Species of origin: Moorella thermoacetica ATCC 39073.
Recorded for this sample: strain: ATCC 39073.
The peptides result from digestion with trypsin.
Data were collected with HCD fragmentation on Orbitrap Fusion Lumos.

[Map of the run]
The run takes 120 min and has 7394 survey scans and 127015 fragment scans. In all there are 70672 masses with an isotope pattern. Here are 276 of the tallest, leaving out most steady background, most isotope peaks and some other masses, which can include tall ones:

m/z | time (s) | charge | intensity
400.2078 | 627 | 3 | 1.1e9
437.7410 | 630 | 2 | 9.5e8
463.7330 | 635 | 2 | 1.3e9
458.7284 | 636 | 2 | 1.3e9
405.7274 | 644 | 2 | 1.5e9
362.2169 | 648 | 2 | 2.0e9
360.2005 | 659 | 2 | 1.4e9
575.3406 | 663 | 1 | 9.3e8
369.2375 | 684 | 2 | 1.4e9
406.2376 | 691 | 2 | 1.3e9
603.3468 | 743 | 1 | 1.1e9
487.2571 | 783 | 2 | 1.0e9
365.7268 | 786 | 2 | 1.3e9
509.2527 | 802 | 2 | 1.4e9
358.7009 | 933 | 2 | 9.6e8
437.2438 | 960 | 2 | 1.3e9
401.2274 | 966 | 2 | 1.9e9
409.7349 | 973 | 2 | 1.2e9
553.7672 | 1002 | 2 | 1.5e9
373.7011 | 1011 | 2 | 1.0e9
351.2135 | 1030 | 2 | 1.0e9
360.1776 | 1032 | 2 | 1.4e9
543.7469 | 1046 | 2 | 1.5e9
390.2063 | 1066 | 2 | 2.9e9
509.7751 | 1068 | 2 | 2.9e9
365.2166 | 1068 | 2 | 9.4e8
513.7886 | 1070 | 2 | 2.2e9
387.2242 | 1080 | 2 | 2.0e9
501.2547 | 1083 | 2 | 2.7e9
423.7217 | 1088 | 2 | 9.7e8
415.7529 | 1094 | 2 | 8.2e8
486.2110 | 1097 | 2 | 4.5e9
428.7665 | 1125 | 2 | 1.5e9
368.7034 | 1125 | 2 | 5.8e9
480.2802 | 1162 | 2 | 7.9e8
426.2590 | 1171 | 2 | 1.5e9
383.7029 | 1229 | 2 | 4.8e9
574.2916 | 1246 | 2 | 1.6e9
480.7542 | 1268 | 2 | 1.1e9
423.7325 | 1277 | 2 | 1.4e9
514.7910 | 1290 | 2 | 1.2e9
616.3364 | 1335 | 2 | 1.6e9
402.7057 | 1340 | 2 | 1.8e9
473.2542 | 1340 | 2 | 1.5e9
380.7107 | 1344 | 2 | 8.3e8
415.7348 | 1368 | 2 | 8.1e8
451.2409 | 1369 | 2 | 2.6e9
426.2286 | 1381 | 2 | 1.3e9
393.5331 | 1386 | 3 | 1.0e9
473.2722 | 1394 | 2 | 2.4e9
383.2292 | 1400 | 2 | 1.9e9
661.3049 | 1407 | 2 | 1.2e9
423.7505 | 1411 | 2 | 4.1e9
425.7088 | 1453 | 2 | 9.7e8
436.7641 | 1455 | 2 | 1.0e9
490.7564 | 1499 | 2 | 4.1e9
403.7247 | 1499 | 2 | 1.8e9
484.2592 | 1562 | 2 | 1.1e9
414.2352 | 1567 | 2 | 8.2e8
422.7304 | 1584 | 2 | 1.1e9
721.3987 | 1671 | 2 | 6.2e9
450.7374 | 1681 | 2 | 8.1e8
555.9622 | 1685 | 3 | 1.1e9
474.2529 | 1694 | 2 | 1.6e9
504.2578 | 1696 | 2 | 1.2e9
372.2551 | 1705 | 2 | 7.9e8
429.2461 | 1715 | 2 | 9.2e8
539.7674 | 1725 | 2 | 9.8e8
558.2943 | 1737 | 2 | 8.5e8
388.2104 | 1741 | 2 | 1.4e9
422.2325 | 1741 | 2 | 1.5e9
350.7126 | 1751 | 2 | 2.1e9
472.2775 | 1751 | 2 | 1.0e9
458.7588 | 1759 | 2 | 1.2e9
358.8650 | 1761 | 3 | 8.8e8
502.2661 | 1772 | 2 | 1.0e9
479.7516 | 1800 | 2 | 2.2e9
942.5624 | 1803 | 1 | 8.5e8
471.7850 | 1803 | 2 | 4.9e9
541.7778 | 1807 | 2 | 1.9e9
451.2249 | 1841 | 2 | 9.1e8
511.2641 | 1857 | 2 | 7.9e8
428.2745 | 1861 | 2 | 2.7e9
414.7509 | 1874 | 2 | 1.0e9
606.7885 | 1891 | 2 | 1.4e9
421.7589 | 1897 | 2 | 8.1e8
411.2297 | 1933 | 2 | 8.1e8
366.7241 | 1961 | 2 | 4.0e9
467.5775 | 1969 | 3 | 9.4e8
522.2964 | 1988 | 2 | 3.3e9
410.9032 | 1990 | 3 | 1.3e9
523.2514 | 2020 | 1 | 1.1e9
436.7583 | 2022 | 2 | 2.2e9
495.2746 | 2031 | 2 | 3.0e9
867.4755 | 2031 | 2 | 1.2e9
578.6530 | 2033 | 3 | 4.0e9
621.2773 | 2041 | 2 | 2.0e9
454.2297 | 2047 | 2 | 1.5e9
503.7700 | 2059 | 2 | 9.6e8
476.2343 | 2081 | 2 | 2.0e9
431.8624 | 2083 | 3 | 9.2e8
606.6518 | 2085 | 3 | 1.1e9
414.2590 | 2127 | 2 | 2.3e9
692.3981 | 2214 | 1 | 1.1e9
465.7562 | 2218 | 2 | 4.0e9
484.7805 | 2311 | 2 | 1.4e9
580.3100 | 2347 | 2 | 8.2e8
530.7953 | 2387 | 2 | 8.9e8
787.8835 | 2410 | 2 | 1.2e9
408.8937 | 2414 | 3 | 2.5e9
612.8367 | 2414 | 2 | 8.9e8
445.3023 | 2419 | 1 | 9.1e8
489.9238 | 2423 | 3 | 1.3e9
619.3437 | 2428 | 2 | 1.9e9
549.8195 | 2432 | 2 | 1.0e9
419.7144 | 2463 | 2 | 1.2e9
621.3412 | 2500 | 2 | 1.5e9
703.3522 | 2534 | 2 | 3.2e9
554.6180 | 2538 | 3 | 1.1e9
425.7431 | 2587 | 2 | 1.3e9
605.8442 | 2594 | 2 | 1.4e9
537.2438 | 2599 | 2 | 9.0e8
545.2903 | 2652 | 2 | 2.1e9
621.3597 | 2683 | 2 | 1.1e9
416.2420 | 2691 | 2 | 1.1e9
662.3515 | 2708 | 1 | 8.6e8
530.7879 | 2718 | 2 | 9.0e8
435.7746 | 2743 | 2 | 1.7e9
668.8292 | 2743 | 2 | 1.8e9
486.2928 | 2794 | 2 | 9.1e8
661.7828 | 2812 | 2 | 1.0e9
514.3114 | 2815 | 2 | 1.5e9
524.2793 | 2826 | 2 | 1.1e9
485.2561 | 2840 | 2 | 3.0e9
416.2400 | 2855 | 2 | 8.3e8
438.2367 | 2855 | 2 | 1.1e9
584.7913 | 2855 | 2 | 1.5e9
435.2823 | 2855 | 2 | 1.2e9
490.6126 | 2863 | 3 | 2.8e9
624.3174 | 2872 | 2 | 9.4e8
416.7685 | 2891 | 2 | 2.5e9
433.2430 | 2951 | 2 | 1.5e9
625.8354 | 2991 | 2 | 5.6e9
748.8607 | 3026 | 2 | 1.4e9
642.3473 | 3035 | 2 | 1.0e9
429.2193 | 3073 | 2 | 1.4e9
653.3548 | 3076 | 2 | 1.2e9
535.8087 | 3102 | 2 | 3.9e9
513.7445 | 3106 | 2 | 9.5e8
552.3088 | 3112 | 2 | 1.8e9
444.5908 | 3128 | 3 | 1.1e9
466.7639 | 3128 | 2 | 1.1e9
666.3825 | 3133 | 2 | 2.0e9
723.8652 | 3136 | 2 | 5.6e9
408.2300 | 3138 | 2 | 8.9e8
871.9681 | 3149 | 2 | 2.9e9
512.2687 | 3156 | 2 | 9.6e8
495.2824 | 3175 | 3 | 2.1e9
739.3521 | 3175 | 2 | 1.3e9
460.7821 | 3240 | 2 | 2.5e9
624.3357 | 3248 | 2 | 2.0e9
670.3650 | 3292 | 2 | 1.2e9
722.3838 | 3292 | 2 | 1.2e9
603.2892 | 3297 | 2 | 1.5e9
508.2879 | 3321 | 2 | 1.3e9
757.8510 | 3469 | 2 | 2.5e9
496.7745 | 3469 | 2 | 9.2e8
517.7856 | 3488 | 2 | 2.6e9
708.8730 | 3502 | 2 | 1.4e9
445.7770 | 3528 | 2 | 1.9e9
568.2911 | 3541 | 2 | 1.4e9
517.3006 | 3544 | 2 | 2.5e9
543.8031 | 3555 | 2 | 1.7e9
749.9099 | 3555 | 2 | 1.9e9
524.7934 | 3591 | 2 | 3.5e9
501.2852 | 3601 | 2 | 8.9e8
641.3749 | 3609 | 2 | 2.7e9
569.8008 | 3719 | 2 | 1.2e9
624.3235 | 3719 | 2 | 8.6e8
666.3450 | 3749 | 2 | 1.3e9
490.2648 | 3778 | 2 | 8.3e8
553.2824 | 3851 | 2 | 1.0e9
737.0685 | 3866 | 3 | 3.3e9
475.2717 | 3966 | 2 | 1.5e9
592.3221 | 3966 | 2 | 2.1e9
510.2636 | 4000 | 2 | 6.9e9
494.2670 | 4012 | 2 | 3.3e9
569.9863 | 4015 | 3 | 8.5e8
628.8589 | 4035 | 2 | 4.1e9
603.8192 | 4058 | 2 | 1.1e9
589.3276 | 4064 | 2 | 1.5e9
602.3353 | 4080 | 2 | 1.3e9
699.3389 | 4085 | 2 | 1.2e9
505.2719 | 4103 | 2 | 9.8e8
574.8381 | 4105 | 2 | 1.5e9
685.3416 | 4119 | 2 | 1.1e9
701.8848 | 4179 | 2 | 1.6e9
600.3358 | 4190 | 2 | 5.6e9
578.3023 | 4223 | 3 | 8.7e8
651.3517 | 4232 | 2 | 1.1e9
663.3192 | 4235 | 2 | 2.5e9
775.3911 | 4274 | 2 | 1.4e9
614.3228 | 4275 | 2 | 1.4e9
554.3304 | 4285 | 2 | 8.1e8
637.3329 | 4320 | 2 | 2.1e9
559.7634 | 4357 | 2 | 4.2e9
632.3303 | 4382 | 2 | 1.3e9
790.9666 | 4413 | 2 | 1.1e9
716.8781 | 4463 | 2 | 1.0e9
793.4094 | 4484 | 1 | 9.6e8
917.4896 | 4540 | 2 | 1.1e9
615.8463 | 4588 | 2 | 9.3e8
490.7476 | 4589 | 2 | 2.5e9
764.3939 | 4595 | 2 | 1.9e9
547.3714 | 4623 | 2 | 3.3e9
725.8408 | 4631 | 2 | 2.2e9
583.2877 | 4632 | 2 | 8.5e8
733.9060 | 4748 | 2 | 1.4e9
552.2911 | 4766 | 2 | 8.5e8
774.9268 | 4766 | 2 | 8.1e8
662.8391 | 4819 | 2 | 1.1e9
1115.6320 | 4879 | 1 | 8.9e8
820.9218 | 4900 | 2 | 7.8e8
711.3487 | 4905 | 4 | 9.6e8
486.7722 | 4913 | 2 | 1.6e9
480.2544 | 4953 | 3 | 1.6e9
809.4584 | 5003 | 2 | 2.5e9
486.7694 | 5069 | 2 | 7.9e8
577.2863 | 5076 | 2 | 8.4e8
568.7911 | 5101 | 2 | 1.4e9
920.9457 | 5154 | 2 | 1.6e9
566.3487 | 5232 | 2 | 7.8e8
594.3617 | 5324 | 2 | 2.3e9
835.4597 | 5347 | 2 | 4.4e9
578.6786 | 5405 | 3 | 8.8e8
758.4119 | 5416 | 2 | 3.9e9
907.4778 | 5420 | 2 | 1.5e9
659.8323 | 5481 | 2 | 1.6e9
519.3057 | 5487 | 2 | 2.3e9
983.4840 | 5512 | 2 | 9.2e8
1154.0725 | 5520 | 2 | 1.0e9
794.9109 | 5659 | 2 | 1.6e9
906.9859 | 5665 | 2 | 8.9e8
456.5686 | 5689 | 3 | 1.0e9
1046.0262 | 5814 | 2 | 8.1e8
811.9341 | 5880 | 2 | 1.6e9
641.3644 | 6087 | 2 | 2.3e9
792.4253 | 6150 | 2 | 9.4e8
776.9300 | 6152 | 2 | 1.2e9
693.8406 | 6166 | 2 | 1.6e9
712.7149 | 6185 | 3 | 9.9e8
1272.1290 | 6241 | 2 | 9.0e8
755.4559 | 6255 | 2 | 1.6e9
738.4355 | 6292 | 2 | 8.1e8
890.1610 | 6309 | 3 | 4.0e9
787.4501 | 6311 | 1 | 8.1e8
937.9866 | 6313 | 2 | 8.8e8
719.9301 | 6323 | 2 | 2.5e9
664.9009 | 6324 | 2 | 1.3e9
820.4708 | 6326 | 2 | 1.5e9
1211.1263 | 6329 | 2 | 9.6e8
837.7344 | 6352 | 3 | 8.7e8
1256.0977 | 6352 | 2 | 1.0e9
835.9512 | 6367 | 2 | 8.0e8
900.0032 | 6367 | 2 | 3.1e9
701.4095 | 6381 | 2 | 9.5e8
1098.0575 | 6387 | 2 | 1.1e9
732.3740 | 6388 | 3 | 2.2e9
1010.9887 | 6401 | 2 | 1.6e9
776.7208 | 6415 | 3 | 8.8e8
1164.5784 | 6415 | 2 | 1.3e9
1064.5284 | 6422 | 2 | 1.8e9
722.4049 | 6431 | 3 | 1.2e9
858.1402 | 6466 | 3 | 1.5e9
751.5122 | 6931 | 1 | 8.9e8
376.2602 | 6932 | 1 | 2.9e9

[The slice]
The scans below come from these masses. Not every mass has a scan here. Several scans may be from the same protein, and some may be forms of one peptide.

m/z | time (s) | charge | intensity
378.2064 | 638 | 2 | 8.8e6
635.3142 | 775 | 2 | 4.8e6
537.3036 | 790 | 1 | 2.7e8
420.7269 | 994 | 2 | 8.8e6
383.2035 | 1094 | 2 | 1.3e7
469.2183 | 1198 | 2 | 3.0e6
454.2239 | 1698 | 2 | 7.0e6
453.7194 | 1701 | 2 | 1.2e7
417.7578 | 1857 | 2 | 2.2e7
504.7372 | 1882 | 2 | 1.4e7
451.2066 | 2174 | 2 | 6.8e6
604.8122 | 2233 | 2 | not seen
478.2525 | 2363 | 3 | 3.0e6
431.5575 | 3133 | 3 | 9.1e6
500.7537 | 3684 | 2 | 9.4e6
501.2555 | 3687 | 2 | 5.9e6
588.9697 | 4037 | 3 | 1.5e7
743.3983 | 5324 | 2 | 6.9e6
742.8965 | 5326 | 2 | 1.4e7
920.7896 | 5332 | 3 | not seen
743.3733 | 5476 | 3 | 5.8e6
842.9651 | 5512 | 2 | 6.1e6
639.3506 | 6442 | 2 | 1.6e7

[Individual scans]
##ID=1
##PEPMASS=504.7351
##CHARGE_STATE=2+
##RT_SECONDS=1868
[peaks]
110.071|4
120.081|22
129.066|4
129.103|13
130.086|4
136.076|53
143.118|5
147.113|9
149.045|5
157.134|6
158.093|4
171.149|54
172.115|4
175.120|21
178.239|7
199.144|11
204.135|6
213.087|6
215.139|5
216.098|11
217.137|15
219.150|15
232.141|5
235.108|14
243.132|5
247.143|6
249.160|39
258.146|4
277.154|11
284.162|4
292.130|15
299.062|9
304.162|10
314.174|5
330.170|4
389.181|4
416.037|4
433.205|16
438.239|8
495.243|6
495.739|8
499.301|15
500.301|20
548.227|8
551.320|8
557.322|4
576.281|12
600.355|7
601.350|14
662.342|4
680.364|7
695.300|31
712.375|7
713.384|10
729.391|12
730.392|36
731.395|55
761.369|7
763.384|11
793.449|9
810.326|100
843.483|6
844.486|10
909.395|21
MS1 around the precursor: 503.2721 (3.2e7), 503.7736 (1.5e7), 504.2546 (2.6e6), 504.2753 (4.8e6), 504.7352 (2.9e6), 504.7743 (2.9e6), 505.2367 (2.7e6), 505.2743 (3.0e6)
Fragment matches:
175.120,y1
304.162,y2
433.205,y3
548.227,y4
695.300,y5
810.326,y6
909.395,y7
199.144,b2
314.174,b3
158.093,y1-NH3
171.149,a2
120.081,Imm-F
Likeliest peptide: VVDFDEER
Probability correct: 0.99
From: Ribonucleoside-triphosphate reductase, anaerobic (Moth_1449, Q2RII0)
Further peaks fit a co-eluting peptide: TNLEIYQK [z=2] - y1 147.113, b2 216.098, y3 438.239, y4 551.320, y5 680.364, y6 793.449

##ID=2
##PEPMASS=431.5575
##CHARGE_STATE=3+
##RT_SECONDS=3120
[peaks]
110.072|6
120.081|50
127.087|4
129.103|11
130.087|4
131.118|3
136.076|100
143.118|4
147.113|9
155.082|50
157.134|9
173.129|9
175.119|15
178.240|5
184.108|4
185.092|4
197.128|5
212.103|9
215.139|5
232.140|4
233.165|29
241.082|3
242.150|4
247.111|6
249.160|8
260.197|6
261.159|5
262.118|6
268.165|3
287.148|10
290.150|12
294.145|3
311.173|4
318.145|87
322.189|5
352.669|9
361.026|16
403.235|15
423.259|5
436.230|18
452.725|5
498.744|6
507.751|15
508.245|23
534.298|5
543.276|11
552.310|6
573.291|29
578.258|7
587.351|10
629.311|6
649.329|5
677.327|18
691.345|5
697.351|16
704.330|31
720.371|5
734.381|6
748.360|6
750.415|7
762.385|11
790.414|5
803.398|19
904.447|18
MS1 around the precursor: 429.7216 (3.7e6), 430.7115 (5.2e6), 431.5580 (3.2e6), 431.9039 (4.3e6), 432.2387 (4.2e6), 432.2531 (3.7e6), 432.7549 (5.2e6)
Fragment matches:
175.119,y1
322.189,y2
436.230,y3
573.291,y4
287.148,y4++
704.330,y5
352.669,y5++
803.398,y6
904.447,y7
452.725,y7++
261.159,b2
720.371,b6
507.751,y8-H2O++
508.245,y8-NH3++
233.165,a2
110.072,Imm-H
120.081,Imm-F
Likeliest peptide: FLQTVMHNFR
Probability correct: 0.99
From: Ribonucleoside-triphosphate reductase, anaerobic (Moth_1449, Q2RII0)

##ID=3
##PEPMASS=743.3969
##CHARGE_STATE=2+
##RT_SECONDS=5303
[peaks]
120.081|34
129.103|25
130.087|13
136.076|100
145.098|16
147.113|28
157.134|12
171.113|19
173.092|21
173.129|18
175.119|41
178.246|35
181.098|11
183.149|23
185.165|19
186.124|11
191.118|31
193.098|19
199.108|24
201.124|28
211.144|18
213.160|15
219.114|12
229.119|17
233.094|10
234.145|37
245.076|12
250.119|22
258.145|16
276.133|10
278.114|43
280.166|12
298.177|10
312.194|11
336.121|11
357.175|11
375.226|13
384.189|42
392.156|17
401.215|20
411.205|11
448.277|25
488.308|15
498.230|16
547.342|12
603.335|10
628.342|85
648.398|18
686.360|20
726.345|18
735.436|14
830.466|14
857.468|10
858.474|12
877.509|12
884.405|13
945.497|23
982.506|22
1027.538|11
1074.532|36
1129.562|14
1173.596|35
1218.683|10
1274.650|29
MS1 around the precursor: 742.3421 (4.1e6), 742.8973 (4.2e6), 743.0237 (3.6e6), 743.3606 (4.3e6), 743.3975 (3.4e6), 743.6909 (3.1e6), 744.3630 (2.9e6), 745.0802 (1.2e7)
Fragment matches:
147.113,y1
375.226,y3
488.308,y4
603.335,y5
830.466,y7
945.497,y8
1074.532,y9
1173.596,y10
1274.650,y11
686.360,y12++
211.144,b2
312.194,b3
129.103,y1-H2O
130.087,y1-NH3
258.145,y2-H2O
183.149,a2
280.166,internal PTV-H2O
298.177,internal PTV
357.175,internal QDL
Likeliest peptide: LPTVEDVQDLVEK selected as M+1
Probability correct: 0.99
From: Ribonucleoside-triphosphate reductase, anaerobic (Moth_1449, Q2RII0)

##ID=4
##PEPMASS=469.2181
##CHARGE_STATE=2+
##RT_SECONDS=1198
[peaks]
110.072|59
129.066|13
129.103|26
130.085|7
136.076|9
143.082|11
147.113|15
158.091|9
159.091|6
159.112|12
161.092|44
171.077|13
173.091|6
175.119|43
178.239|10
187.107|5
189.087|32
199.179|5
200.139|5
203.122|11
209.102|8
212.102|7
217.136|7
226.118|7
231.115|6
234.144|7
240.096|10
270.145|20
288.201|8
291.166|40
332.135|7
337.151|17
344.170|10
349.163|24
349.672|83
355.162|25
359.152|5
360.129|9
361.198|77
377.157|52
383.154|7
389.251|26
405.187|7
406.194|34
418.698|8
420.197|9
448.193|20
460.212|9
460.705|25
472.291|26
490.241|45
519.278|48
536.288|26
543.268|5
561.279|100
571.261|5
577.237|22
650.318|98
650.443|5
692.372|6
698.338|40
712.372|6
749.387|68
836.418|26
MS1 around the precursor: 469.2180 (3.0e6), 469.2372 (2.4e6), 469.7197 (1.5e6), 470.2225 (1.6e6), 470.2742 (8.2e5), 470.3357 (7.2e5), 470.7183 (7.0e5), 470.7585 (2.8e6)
Fragment matches:
175.119,y1
361.198,y2
490.241,y3
561.279,y4
698.338,y5
349.672,y5++
240.096,b2
377.157,b3
448.193,b4
577.237,b5
158.091,y1-NH3
344.170,y2-NH3
543.268,y4-H2O
405.187,y6-NH3++
360.129,b3-NH3
212.102,a2
349.163,a3
420.197,a4
460.212,p-H2O++
460.705,p-NH3++
209.102,internal HA
110.072,Imm-H
159.091,Imm-W
Likeliest peptide: (-17.03)-QQHAEWR
Probability correct: 0.99
From: Ribonucleoside-triphosphate reductase, anaerobic (Moth_1449, Q2RII0)

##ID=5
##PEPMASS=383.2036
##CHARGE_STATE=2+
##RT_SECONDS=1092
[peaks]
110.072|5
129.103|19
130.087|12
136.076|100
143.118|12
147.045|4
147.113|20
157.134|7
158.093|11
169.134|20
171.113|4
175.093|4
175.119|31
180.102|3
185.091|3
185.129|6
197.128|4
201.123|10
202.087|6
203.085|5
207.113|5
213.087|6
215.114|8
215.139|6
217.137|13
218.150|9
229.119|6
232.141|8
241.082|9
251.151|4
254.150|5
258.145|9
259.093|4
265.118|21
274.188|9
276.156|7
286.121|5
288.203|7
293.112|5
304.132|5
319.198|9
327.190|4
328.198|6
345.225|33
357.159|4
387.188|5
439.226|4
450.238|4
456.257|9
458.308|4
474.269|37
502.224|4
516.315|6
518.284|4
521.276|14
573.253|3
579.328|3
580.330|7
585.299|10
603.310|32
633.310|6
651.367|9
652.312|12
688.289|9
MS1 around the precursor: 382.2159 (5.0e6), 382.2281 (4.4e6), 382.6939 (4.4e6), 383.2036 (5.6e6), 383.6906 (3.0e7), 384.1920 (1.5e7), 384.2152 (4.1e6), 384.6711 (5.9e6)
Fragment matches:
147.113,y1
218.150,y2
319.198,y3
450.238,y4
521.276,y5
652.312,y6
129.103,y1-H2O
130.087,y1-NH3
201.123,y2-NH3
217.137,a2
Likeliest peptide: IMAMTAK
Probability correct: 0.99
From: Ribonucleoside-triphosphate reductase, anaerobic (Moth_1449, Q2RII0)

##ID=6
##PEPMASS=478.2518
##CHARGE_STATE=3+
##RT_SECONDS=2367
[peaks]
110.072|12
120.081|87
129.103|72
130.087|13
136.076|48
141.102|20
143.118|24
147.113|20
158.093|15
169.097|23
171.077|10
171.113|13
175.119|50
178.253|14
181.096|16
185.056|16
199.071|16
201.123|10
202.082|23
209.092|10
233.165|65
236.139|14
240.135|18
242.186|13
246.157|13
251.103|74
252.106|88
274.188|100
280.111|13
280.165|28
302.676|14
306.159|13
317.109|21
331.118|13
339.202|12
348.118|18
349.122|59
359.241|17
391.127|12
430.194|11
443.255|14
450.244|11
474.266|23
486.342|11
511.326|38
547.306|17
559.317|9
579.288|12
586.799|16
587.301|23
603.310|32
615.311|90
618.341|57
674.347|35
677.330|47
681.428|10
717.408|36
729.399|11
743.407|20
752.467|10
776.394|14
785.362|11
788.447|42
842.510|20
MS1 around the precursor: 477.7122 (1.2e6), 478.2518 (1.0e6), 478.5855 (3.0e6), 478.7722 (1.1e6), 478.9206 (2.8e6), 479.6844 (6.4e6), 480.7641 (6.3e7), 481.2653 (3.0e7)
Fragment matches:
175.119,y1
274.188,y2
615.311,y5
743.407,y6
586.799,y10++
158.093,y1-NH3
233.165,a2
317.109,internal NSD
430.194,internal INSD
120.081,Imm-F
587.301,y10++ M+1
Likeliest peptide: FINSDLKPEDVR
Probability correct: 0.85
From: Ribonucleoside-triphosphate reductase, anaerobic (Moth_1449, Q2RII0)

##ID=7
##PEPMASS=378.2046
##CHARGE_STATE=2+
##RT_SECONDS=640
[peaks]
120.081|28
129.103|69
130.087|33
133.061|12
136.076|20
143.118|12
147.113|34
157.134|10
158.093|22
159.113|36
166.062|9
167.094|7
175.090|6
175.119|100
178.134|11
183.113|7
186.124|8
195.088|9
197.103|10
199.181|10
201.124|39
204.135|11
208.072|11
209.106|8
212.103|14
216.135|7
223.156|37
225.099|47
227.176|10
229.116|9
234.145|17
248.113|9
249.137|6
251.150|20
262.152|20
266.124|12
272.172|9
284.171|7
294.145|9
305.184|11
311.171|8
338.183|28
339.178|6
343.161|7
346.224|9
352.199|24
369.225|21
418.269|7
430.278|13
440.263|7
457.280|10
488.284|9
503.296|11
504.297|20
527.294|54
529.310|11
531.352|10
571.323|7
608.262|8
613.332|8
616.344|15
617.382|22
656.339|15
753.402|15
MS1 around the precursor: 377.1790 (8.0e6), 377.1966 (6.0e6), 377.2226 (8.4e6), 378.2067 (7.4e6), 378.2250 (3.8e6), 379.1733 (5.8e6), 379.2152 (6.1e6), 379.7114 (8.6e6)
Fragment matches:
175.119,y1
272.172,y2
369.225,y3
440.263,y4
527.294,y5
656.339,y6
229.116,b2
158.093,y1-NH3
352.199,y3-NH3
201.124,a2
Likeliest peptide: VESAPPR
Probability correct: 0.99
From: Ribonucleoside-triphosphate reductase, anaerobic (Moth_1449, Q2RII0)
Further peaks fit a co-eluting peptide: SHLLASK [z=2] - y1 147.113, b2 225.099, y2 234.145, y3 305.184, b3 338.183, y4 418.269, y5 531.352

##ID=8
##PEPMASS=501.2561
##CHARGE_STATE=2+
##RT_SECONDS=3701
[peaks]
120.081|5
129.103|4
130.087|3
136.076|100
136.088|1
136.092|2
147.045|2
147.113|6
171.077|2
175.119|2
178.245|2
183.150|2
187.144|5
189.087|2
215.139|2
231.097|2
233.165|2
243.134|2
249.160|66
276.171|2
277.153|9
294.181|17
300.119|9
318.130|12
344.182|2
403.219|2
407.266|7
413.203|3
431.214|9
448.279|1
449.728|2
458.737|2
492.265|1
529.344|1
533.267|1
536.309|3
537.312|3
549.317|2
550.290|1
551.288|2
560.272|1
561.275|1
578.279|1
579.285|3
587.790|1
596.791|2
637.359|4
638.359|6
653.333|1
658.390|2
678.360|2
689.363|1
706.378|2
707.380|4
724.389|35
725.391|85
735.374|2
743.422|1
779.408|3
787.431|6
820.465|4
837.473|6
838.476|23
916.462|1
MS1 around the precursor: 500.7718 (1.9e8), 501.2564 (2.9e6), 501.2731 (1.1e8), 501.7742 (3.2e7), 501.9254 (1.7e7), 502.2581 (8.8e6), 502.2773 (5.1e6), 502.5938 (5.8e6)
Fragment matches: none made
Likeliest peptide: no confident match

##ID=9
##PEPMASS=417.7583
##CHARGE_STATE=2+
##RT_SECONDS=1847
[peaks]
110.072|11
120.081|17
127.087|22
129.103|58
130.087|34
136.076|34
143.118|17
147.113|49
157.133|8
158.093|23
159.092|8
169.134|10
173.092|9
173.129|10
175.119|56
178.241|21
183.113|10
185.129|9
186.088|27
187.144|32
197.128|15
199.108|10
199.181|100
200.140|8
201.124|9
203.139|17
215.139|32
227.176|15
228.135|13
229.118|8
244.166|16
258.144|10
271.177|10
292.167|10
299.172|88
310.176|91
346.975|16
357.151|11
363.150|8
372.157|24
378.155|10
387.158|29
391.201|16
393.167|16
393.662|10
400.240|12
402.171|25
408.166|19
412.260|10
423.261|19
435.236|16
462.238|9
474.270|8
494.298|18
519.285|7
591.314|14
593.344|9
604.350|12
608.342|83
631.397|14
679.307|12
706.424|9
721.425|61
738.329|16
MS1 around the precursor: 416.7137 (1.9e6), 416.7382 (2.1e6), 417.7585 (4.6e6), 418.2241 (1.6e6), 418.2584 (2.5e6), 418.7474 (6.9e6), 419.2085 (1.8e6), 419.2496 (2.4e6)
Fragment matches:
147.113,y1
310.176,y2
423.261,y3
494.298,y4
608.342,y5
721.425,y6
227.176,b2
412.260,b4
129.103,y1-H2O
130.087,y1-NH3
292.167,y2-H2O
591.314,y5-NH3
199.181,a2
299.172,internal INA
462.238,internal NAIY
136.076,Imm-Y
Likeliest peptide: IINAIYK
Probability correct: 0.99
From: Ribonucleoside-triphosphate reductase, anaerobic (Moth_1449, Q2RII0)

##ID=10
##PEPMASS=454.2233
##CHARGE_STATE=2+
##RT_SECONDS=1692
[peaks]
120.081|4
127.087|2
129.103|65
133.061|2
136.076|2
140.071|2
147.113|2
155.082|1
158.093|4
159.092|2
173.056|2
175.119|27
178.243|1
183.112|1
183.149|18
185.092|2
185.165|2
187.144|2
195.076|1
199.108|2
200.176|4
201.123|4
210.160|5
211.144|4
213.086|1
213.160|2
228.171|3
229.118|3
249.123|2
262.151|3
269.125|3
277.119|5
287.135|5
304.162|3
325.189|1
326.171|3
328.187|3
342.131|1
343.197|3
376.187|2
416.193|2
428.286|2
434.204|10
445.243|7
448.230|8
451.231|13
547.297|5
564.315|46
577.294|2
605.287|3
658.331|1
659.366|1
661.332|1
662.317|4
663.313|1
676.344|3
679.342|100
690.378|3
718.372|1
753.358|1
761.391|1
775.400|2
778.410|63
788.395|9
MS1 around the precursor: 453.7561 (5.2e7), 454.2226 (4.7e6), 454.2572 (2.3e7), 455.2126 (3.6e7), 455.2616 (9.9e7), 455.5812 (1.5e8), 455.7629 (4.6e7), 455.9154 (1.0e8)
Fragment matches:
175.119,y1
262.151,y2
448.230,y3
547.297,y4
676.344,y5
158.093,y1-NH3
658.331,y5-H2O
213.086,b2-H2O
342.131,b3-H2O
159.092,Imm-W
Likeliest peptide: ETEVWSR selected as M+1
Probability correct: 0.90
From: Ribonucleoside-triphosphate reductase, anaerobic (Moth_1449, Q2RII0)

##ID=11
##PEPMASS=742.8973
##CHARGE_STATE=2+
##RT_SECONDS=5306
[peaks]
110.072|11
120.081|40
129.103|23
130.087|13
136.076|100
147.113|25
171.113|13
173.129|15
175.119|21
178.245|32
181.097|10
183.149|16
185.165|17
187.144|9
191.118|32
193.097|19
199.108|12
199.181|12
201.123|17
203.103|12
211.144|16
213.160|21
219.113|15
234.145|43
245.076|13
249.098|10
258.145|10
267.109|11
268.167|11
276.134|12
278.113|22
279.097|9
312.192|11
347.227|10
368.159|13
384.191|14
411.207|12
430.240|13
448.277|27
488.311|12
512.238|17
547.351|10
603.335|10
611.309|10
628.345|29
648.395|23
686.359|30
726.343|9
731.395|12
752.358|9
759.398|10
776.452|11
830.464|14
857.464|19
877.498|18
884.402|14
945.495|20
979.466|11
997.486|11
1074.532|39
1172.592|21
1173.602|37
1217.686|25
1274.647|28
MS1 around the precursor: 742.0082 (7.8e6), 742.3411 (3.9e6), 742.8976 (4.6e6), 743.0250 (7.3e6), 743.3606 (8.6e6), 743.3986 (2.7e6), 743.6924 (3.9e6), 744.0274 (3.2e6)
Fragment matches:
147.113,y1
488.311,y4
603.335,y5
731.395,y6
830.464,y7
945.495,y8
1074.532,y9
1173.602,y10
1274.647,y11
686.359,y12++
211.144,b2
312.192,b3
997.486,b9
129.103,y1-H2O
130.087,y1-NH3
258.145,y2-H2O
979.466,b9-H2O
183.149,a2
Likeliest peptide: LPTVEDVQDLVEK
Probability correct: 0.99
From: Ribonucleoside-triphosphate reductase, anaerobic (Moth_1449, Q2RII0)

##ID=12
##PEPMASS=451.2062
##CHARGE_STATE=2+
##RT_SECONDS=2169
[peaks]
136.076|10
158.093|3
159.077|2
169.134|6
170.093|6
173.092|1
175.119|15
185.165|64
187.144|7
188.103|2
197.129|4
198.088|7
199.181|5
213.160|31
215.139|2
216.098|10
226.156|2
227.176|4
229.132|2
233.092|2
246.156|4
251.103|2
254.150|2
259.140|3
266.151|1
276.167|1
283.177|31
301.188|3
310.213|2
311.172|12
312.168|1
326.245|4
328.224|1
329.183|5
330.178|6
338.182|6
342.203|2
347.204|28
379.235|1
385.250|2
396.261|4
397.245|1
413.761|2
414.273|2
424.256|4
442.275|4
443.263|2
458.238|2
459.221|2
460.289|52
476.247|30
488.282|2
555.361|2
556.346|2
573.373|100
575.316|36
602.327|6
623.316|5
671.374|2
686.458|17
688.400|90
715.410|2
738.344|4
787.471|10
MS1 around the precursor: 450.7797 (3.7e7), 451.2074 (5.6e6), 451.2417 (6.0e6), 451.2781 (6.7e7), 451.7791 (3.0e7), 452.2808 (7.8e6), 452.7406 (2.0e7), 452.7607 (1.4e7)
Fragment matches:
175.119,y1
338.182,y2
623.316,y5
738.344,y6
158.093,y1-NH3
251.103,a2
136.076,Imm-Y
Likeliest peptide: YDGLDYR
Probability correct: 0.60
From: Ribonucleoside-triphosphate reductase, anaerobic (Moth_1449, Q2RII0), if the peptide is right
Further peaks fit a co-eluting peptide: LVLVEATR [z=2] - b2 213.160, y2 276.167, b3 326.245, y3 347.204, y4 476.247, y5 575.316, y6 688.400, y7 787.471

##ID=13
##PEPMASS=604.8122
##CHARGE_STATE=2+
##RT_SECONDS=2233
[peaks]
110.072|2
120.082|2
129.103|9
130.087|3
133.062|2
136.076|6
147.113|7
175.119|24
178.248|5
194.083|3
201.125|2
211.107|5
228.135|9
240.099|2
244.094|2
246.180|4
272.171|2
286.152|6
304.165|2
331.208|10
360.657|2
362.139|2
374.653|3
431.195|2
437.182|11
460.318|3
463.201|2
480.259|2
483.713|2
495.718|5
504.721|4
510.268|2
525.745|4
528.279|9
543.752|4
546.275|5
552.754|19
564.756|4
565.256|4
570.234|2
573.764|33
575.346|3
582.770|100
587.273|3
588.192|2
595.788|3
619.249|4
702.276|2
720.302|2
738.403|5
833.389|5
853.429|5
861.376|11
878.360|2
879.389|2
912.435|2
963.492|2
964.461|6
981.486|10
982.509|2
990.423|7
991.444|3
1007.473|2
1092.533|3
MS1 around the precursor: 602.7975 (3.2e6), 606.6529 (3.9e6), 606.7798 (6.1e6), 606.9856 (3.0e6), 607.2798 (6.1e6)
Fragment matches:
147.113,y1
246.180,y2
460.318,y4
575.346,y5
738.403,y6
853.429,y7
981.486,y8
228.135,b2
129.103,y1-H2O
130.087,y1-NH3
963.492,y8-H2O
964.461,y8-NH3
1092.533,y9-NH3
546.275,y9-H2O++
211.107,b2-NH3
136.076,Imm-Y
Likeliest peptide: VQQDYDTLVK
Probability correct: 0.99
From: Cell division protein ZapA (Moth_1749, Q2RHN9)

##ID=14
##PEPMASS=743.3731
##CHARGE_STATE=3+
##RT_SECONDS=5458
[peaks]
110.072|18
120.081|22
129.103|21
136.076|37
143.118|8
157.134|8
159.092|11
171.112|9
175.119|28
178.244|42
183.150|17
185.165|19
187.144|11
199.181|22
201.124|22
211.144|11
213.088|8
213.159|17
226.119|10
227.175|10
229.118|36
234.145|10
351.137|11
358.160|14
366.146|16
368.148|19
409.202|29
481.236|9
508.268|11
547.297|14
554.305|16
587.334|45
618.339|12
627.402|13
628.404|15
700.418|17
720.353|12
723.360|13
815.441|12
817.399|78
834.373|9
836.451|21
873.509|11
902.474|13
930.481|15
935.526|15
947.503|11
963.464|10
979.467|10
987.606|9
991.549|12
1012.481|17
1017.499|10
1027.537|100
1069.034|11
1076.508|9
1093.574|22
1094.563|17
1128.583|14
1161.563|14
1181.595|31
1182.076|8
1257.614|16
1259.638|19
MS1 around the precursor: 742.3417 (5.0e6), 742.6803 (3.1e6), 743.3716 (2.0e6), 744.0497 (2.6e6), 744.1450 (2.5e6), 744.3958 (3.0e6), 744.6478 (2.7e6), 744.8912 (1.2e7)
Fragment matches: none made
Likeliest peptide: unidentified

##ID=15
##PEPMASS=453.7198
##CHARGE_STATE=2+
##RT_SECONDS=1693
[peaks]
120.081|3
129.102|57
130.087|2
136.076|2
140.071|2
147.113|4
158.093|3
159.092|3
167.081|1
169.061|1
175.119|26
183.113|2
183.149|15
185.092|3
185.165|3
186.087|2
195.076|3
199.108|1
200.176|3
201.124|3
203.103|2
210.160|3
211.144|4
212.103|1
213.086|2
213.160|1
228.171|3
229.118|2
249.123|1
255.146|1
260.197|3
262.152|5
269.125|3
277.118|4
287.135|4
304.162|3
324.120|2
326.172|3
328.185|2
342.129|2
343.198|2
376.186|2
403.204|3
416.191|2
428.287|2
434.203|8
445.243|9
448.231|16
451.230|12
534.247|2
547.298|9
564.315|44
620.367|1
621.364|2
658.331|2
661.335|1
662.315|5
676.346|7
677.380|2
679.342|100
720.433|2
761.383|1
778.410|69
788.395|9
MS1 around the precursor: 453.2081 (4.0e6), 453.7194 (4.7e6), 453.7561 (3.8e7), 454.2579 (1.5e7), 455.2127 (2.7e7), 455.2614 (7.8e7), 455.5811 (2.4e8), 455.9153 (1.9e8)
Fragment matches:
175.119,y1
262.152,y2
448.231,y3
547.298,y4
676.346,y5
158.093,y1-NH3
658.331,y5-H2O
213.086,b2-H2O
342.129,b3-H2O
203.103,a2
159.092,Imm-W
Likeliest peptide: ETEVWSR
Probability correct: 0.99
From: Ribonucleoside-triphosphate reductase, anaerobic (Moth_1449, Q2RII0)
Further peaks fit a co-eluting peptide: KVDIFER [z=2] - b2 228.171, y2 304.162, b3 343.198, y3 451.230, y4 564.315, y5 679.342, y6 778.410

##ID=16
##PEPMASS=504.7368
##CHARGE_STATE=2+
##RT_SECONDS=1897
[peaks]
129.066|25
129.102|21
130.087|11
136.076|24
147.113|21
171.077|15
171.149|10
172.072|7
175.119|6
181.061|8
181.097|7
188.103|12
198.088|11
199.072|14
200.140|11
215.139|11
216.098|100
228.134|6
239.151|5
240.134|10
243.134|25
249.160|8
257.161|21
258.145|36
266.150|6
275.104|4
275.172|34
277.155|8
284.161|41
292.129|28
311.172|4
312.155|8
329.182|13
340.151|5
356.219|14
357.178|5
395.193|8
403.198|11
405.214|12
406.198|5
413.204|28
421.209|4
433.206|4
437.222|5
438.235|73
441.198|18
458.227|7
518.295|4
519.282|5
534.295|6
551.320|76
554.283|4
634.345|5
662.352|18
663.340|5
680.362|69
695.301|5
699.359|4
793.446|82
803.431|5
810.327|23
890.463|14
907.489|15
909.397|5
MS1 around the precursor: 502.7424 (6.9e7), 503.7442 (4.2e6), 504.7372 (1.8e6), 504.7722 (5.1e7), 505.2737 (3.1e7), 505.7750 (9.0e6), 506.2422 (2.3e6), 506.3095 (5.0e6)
Same precursor as scan 1 and at about the same time. Shared peaks include that scan's y1, y3, y5, y6 and y7.
Fragment matches:
175.119,y1
433.206,y3
695.301,y5
810.327,y6
909.397,y7
171.149,a2
Likeliest peptide: VVDFDEER
Probability correct: 0.90
From: Ribonucleoside-triphosphate reductase, anaerobic (Moth_1449, Q2RII0)
Further peaks fit a co-eluting peptide: TNLEIYQK [z=2] - y1 147.113, b2 216.098, y2 275.172, b3 329.182, y3 438.235, b4 458.227, y4 551.320, y5 680.362, y6 793.446, y7 907.489

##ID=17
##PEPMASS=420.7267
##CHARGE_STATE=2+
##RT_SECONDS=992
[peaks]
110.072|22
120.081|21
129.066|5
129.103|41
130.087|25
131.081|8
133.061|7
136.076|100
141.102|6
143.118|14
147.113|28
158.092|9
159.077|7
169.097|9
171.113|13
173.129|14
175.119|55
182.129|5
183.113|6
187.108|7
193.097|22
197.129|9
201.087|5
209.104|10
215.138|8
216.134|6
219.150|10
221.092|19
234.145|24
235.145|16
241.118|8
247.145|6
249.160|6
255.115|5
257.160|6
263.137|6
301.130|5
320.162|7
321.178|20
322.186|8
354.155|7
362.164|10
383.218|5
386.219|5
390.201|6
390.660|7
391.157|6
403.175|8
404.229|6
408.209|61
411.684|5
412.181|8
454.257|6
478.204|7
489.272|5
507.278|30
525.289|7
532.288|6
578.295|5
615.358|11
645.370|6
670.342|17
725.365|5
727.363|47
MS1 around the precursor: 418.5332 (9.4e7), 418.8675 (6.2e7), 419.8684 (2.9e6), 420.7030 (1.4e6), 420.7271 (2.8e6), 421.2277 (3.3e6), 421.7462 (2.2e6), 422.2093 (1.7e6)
Fragment matches:
147.113,y1
234.145,y2
321.178,y3
408.209,y4
507.278,y5
670.342,y6
727.363,y7
171.113,b2
129.103,y1-H2O
130.087,y1-NH3
216.134,y2-H2O
390.201,y4-H2O
489.272,y5-H2O
143.118,a2
169.097,internal VS-H2O
187.108,internal VS
193.097,internal GY-CO
221.092,internal GY
235.145,internal YV-CO
263.137,internal YV
320.162,internal GYV
136.076,Imm-Y
Likeliest peptide: LGYVSSSK
Probability correct: 0.99
From: Ribonucleoside-triphosphate reductase, anaerobic (Moth_1449, Q2RII0)

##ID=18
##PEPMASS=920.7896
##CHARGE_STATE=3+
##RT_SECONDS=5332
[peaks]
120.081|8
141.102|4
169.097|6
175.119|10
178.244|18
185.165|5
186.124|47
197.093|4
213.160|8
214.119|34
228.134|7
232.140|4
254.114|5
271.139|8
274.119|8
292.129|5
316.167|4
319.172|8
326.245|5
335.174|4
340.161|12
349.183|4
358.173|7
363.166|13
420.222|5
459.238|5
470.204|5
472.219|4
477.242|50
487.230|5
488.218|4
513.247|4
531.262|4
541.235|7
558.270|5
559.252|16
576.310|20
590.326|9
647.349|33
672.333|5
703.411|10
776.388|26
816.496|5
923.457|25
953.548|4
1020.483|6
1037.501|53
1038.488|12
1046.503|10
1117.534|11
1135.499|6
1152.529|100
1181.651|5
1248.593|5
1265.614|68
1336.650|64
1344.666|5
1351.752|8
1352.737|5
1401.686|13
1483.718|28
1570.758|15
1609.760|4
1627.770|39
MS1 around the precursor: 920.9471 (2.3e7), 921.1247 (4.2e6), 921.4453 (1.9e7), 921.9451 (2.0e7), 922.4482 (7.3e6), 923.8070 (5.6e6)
Fragment matches:
175.119,y1
349.183,y3
590.326,y6
703.411,y7
816.496,y8
953.548,y9
1181.651,y11
1351.752,y13
228.134,b2
Likeliest peptide: INENSNMNYSLQGLNNHIIAAVSSR selected as M+1
Probability correct: 0.70
Could also be: INEN(+0.98)SNMNYSLQGLNNHIIAAVSSR, probability 0.10
Either deamidation, or the instrument picked a heavier isotope.
From: Ribonucleoside-triphosphate reductase, anaerobic (Moth_1449, Q2RII0), if the peptide is right

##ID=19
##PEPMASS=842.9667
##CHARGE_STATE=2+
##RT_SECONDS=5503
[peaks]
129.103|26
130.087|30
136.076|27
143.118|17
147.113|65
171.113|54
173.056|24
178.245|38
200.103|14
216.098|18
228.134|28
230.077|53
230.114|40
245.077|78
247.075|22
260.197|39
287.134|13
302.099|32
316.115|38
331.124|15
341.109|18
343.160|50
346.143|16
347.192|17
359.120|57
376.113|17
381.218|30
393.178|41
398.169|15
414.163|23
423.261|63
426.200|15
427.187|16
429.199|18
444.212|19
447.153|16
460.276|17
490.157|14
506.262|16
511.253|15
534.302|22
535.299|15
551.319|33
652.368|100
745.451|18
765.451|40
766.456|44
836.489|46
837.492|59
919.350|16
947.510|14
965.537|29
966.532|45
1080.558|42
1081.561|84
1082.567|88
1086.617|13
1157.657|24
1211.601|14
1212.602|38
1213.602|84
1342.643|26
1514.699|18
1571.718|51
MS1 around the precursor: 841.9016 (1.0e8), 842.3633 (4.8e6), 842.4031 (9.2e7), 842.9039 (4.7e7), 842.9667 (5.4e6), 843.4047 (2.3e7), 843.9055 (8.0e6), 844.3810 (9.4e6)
Fragment matches:
147.113,y1
347.192,y3
460.276,y4
745.451,y7
1086.617,y10
1157.657,y11
200.103,b2
287.134,b3
129.103,y1-H2O
130.087,y1-NH3
535.299,y10-NH3++
398.169,b4-NH3
511.253,b5-NH3
Likeliest peptide: QASQLANQVTALLAEK
Probability correct: 0.90
From: Ribonucleoside-triphosphate reductase, anaerobic (Moth_1449, Q2RII0)
Further peaks fit a co-eluting peptide: IGGDEMDEAITQYIK [z=2] - b2 171.113, b3 228.134, y2 260.197, b4 343.160, y3 423.261, y4 551.319, y5 652.368, y6 765.451, y7 836.489, y8 965.537, y9 1080.558, y10 1211.601

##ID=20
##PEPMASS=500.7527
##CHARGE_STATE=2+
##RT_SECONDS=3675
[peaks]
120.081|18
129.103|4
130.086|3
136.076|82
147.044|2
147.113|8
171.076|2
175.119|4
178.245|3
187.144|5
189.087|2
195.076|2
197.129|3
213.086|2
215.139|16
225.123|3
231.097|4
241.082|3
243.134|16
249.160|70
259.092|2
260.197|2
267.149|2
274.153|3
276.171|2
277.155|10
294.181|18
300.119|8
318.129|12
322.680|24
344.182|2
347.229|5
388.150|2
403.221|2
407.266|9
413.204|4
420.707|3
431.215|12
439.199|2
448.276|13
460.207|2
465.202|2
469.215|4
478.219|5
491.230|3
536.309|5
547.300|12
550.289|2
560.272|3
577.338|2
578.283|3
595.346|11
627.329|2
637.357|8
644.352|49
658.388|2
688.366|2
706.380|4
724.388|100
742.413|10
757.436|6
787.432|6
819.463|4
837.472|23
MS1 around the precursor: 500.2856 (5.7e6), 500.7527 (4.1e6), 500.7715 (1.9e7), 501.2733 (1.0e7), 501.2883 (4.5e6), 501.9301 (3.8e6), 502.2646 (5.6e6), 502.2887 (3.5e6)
Fragment matches:
147.113,y1
260.197,y2
347.229,y3
448.276,y4
595.346,y5
742.413,y6
259.092,b2
129.103,y1-H2O
130.086,y1-NH3
577.338,y5-H2O
241.082,b2-H2O
388.150,b3-H2O
231.097,a2
120.081,Imm-F
Likeliest peptide: EEFFTSLK
Probability correct: 0.99
From: Ribonucleoside-triphosphate reductase, anaerobic (Moth_1449, Q2RII0)
Further peaks fit a co-eluting peptide: YLSTELFK [z=2] - b2 277.155, y2 294.181, y3 407.266, y4 536.309, y5 637.357, y6 724.388, y7 837.472

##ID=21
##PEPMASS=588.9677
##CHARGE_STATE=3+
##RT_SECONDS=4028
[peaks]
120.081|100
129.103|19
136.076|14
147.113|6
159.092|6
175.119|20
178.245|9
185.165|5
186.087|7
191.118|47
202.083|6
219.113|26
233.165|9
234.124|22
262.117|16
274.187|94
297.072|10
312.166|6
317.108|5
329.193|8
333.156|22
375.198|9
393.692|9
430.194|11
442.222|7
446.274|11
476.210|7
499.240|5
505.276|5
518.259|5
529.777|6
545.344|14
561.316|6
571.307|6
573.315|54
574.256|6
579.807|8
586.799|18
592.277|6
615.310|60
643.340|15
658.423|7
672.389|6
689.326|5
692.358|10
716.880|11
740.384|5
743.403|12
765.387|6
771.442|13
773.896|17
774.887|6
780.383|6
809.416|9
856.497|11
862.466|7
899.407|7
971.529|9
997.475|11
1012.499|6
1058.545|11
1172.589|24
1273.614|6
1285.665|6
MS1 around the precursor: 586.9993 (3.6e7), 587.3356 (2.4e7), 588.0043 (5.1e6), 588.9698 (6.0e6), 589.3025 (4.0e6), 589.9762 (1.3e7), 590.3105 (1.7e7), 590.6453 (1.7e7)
Compared with scan 6, this peptide measures about 332.15 Da heavier. The peaks in common include that scan's y1, y2, y5, y6 and y10++.
Fragment matches:
175.119,y1
274.187,y2
518.259,y4
615.310,y5
743.403,y6
856.497,y7
971.529,y8
1058.545,y9
529.777,y9++
1172.589,y10
586.799,y10++
1285.665,y11
643.340,y11++
716.880,y12++
773.896,y13++
809.416,y14++
219.113,b2
333.156,b3
765.387,y13-NH3++
191.118,a2
186.087,internal AN
202.083,internal NS
234.124,internal NF-CO
262.117,internal NF
317.108,internal NSD
430.194,internal INSD
120.081,Imm-F
Likeliest peptide: FANFINSDLKPEDVR
Probability correct: 0.99
From: Ribonucleoside-triphosphate reductase, anaerobic (Moth_1449, Q2RII0)

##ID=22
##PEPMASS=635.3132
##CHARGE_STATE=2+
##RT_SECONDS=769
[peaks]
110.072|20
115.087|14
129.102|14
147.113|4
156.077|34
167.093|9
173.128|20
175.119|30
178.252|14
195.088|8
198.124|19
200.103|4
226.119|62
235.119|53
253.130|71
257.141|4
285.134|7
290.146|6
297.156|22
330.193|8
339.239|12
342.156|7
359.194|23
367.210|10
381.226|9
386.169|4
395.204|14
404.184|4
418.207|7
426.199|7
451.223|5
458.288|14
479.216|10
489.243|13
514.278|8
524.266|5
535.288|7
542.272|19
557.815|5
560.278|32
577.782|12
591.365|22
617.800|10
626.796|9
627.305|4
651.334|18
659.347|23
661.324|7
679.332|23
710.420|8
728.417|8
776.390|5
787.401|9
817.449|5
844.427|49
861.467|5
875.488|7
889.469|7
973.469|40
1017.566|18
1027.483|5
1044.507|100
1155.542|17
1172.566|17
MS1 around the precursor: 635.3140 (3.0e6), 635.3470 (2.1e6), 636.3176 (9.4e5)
Fragment matches:
175.119,y1
290.146,y2
418.207,y3
489.243,y4
560.278,y5
659.347,y6
787.401,y7
844.427,y8
973.469,y9
1044.507,y10
1172.566,y11
226.119,b2
297.156,b3
426.199,b4
542.272,y5-H2O
1027.483,y10-NH3
1155.542,y11-NH3
577.782,y11-H2O++
198.124,a2
626.796,p-NH3++
200.103,internal QA
386.169,internal QAEG
Likeliest peptide: PQAEGQVAAQDR
Probability correct: 0.99
From: Cell division protein ZapA (Moth_1749, Q2RHN9)

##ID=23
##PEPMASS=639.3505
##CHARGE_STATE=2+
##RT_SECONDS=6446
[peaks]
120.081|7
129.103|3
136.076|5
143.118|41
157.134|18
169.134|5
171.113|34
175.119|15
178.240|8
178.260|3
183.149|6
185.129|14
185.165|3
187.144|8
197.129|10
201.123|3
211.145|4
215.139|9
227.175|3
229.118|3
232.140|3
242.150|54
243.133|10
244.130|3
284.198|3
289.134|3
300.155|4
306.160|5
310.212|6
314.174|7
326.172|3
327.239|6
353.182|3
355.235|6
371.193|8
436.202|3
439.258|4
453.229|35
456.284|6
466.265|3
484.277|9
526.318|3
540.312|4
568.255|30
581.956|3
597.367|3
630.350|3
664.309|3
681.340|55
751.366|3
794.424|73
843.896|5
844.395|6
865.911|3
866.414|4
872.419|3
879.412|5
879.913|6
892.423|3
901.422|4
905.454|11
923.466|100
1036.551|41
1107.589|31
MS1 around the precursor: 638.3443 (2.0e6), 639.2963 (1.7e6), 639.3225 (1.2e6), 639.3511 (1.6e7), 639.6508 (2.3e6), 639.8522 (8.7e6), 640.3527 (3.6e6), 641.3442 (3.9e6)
Fragment matches:
175.119,y1
306.160,y2
453.229,y3
568.255,y4
681.340,y5
794.424,y6
923.466,y7
1036.551,y8
1107.589,y9
171.113,b2
242.150,b3
355.235,b4
484.277,b5
597.367,b6
289.134,y2-NH3
436.202,y3-NH3
664.309,y5-NH3
905.454,y7-H2O
466.265,b5-H2O
143.118,a2
327.239,a4
456.284,a5
630.350,p-H2O++
157.134,internal LA-CO
185.129,internal LA
201.123,internal LD-CO
215.139,internal LE-CO
227.175,internal IL
229.118,internal LD
243.133,internal LE
120.081,Imm-F
Likeliest peptide: GLALEILDFMR
Probability correct: 0.99
From: Ribonucleoside-triphosphate reductase, anaerobic (Moth_1449, Q2RII0)

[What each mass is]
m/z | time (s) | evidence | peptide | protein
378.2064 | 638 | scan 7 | VESAPPR | Ribonucleoside-triphosphate reductase, anaerobic (Q2RII0)
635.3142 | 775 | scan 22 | PQAEGQVAAQDR | Cell division protein ZapA (Q2RHN9)
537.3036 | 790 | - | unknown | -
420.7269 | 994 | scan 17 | LGYVSSSK | Ribonucleoside-triphosphate reductase, anaerobic (Q2RII0)
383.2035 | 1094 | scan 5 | IMAMTAK | Ribonucleoside-triphosphate reductase, anaerobic (Q2RII0)
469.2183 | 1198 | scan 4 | (-17.03)-QQHAEWR | Ribonucleoside-triphosphate reductase, anaerobic (Q2RII0)
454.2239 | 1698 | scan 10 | ETEVWSR selected as M+1 | Ribonucleoside-triphosphate reductase, anaerobic (Q2RII0)
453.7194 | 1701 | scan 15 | ETEVWSR | Ribonucleoside-triphosphate reductase, anaerobic (Q2RII0)
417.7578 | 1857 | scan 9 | IINAIYK | Ribonucleoside-triphosphate reductase, anaerobic (Q2RII0)
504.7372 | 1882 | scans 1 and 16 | VVDFDEER | Ribonucleoside-triphosphate reductase, anaerobic (Q2RII0)
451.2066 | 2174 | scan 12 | YDGLDYR (uncertain) | Ribonucleoside-triphosphate reductase, anaerobic (Q2RII0), if the peptide is right
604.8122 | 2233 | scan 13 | VQQDYDTLVK | Cell division protein ZapA (Q2RHN9)
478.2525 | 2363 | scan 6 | FINSDLKPEDVR | Ribonucleoside-triphosphate reductase, anaerobic (Q2RII0)
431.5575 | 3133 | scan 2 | FLQTVMHNFR | Ribonucleoside-triphosphate reductase, anaerobic (Q2RII0)
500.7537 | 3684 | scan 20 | EEFFTSLK | Ribonucleoside-triphosphate reductase, anaerobic (Q2RII0)
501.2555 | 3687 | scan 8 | unknown | -
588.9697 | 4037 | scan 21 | FANFINSDLKPEDVR | Ribonucleoside-triphosphate reductase, anaerobic (Q2RII0)
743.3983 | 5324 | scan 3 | LPTVEDVQDLVEK selected as M+1 | Ribonucleoside-triphosphate reductase, anaerobic (Q2RII0)
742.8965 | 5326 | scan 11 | LPTVEDVQDLVEK | Ribonucleoside-triphosphate reductase, anaerobic (Q2RII0)
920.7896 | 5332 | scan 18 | INENSNMNYSLQGLNNHIIAAVSSR selected as M+1 (uncertain) | Ribonucleoside-triphosphate reductase, anaerobic (Q2RII0), if the peptide is right
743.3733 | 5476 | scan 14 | unknown | -
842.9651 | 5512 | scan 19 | QASQLANQVTALLAEK | Ribonucleoside-triphosphate reductase, anaerobic (Q2RII0)
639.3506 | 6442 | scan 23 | GLALEILDFMR | Ribonucleoside-triphosphate reductase, anaerobic (Q2RII0)

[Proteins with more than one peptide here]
- Scans 1, 2, 3, 4, 5, 6, 7, 9, 10, 11, 15, 16, 17, 19, 20, 21 and 23: 14 peptides of Ribonucleoside-triphosphate reductase, anaerobic (Moth_1449, Q2RII0). These scans cover residues 13-27, 39-54, 59-71, 90-96, 196-202, 352-358, 364-378, 418-433, 508-518, 618-627 and 659-665 of its 705 residues. Scans 12 and 18 may belong here too.
- Scans 13 and 22: 2 peptides of Cell division protein ZapA (Moth_1749, Q2RHN9). These scans cover residues 2-13 and 74-83 of its 91 residues.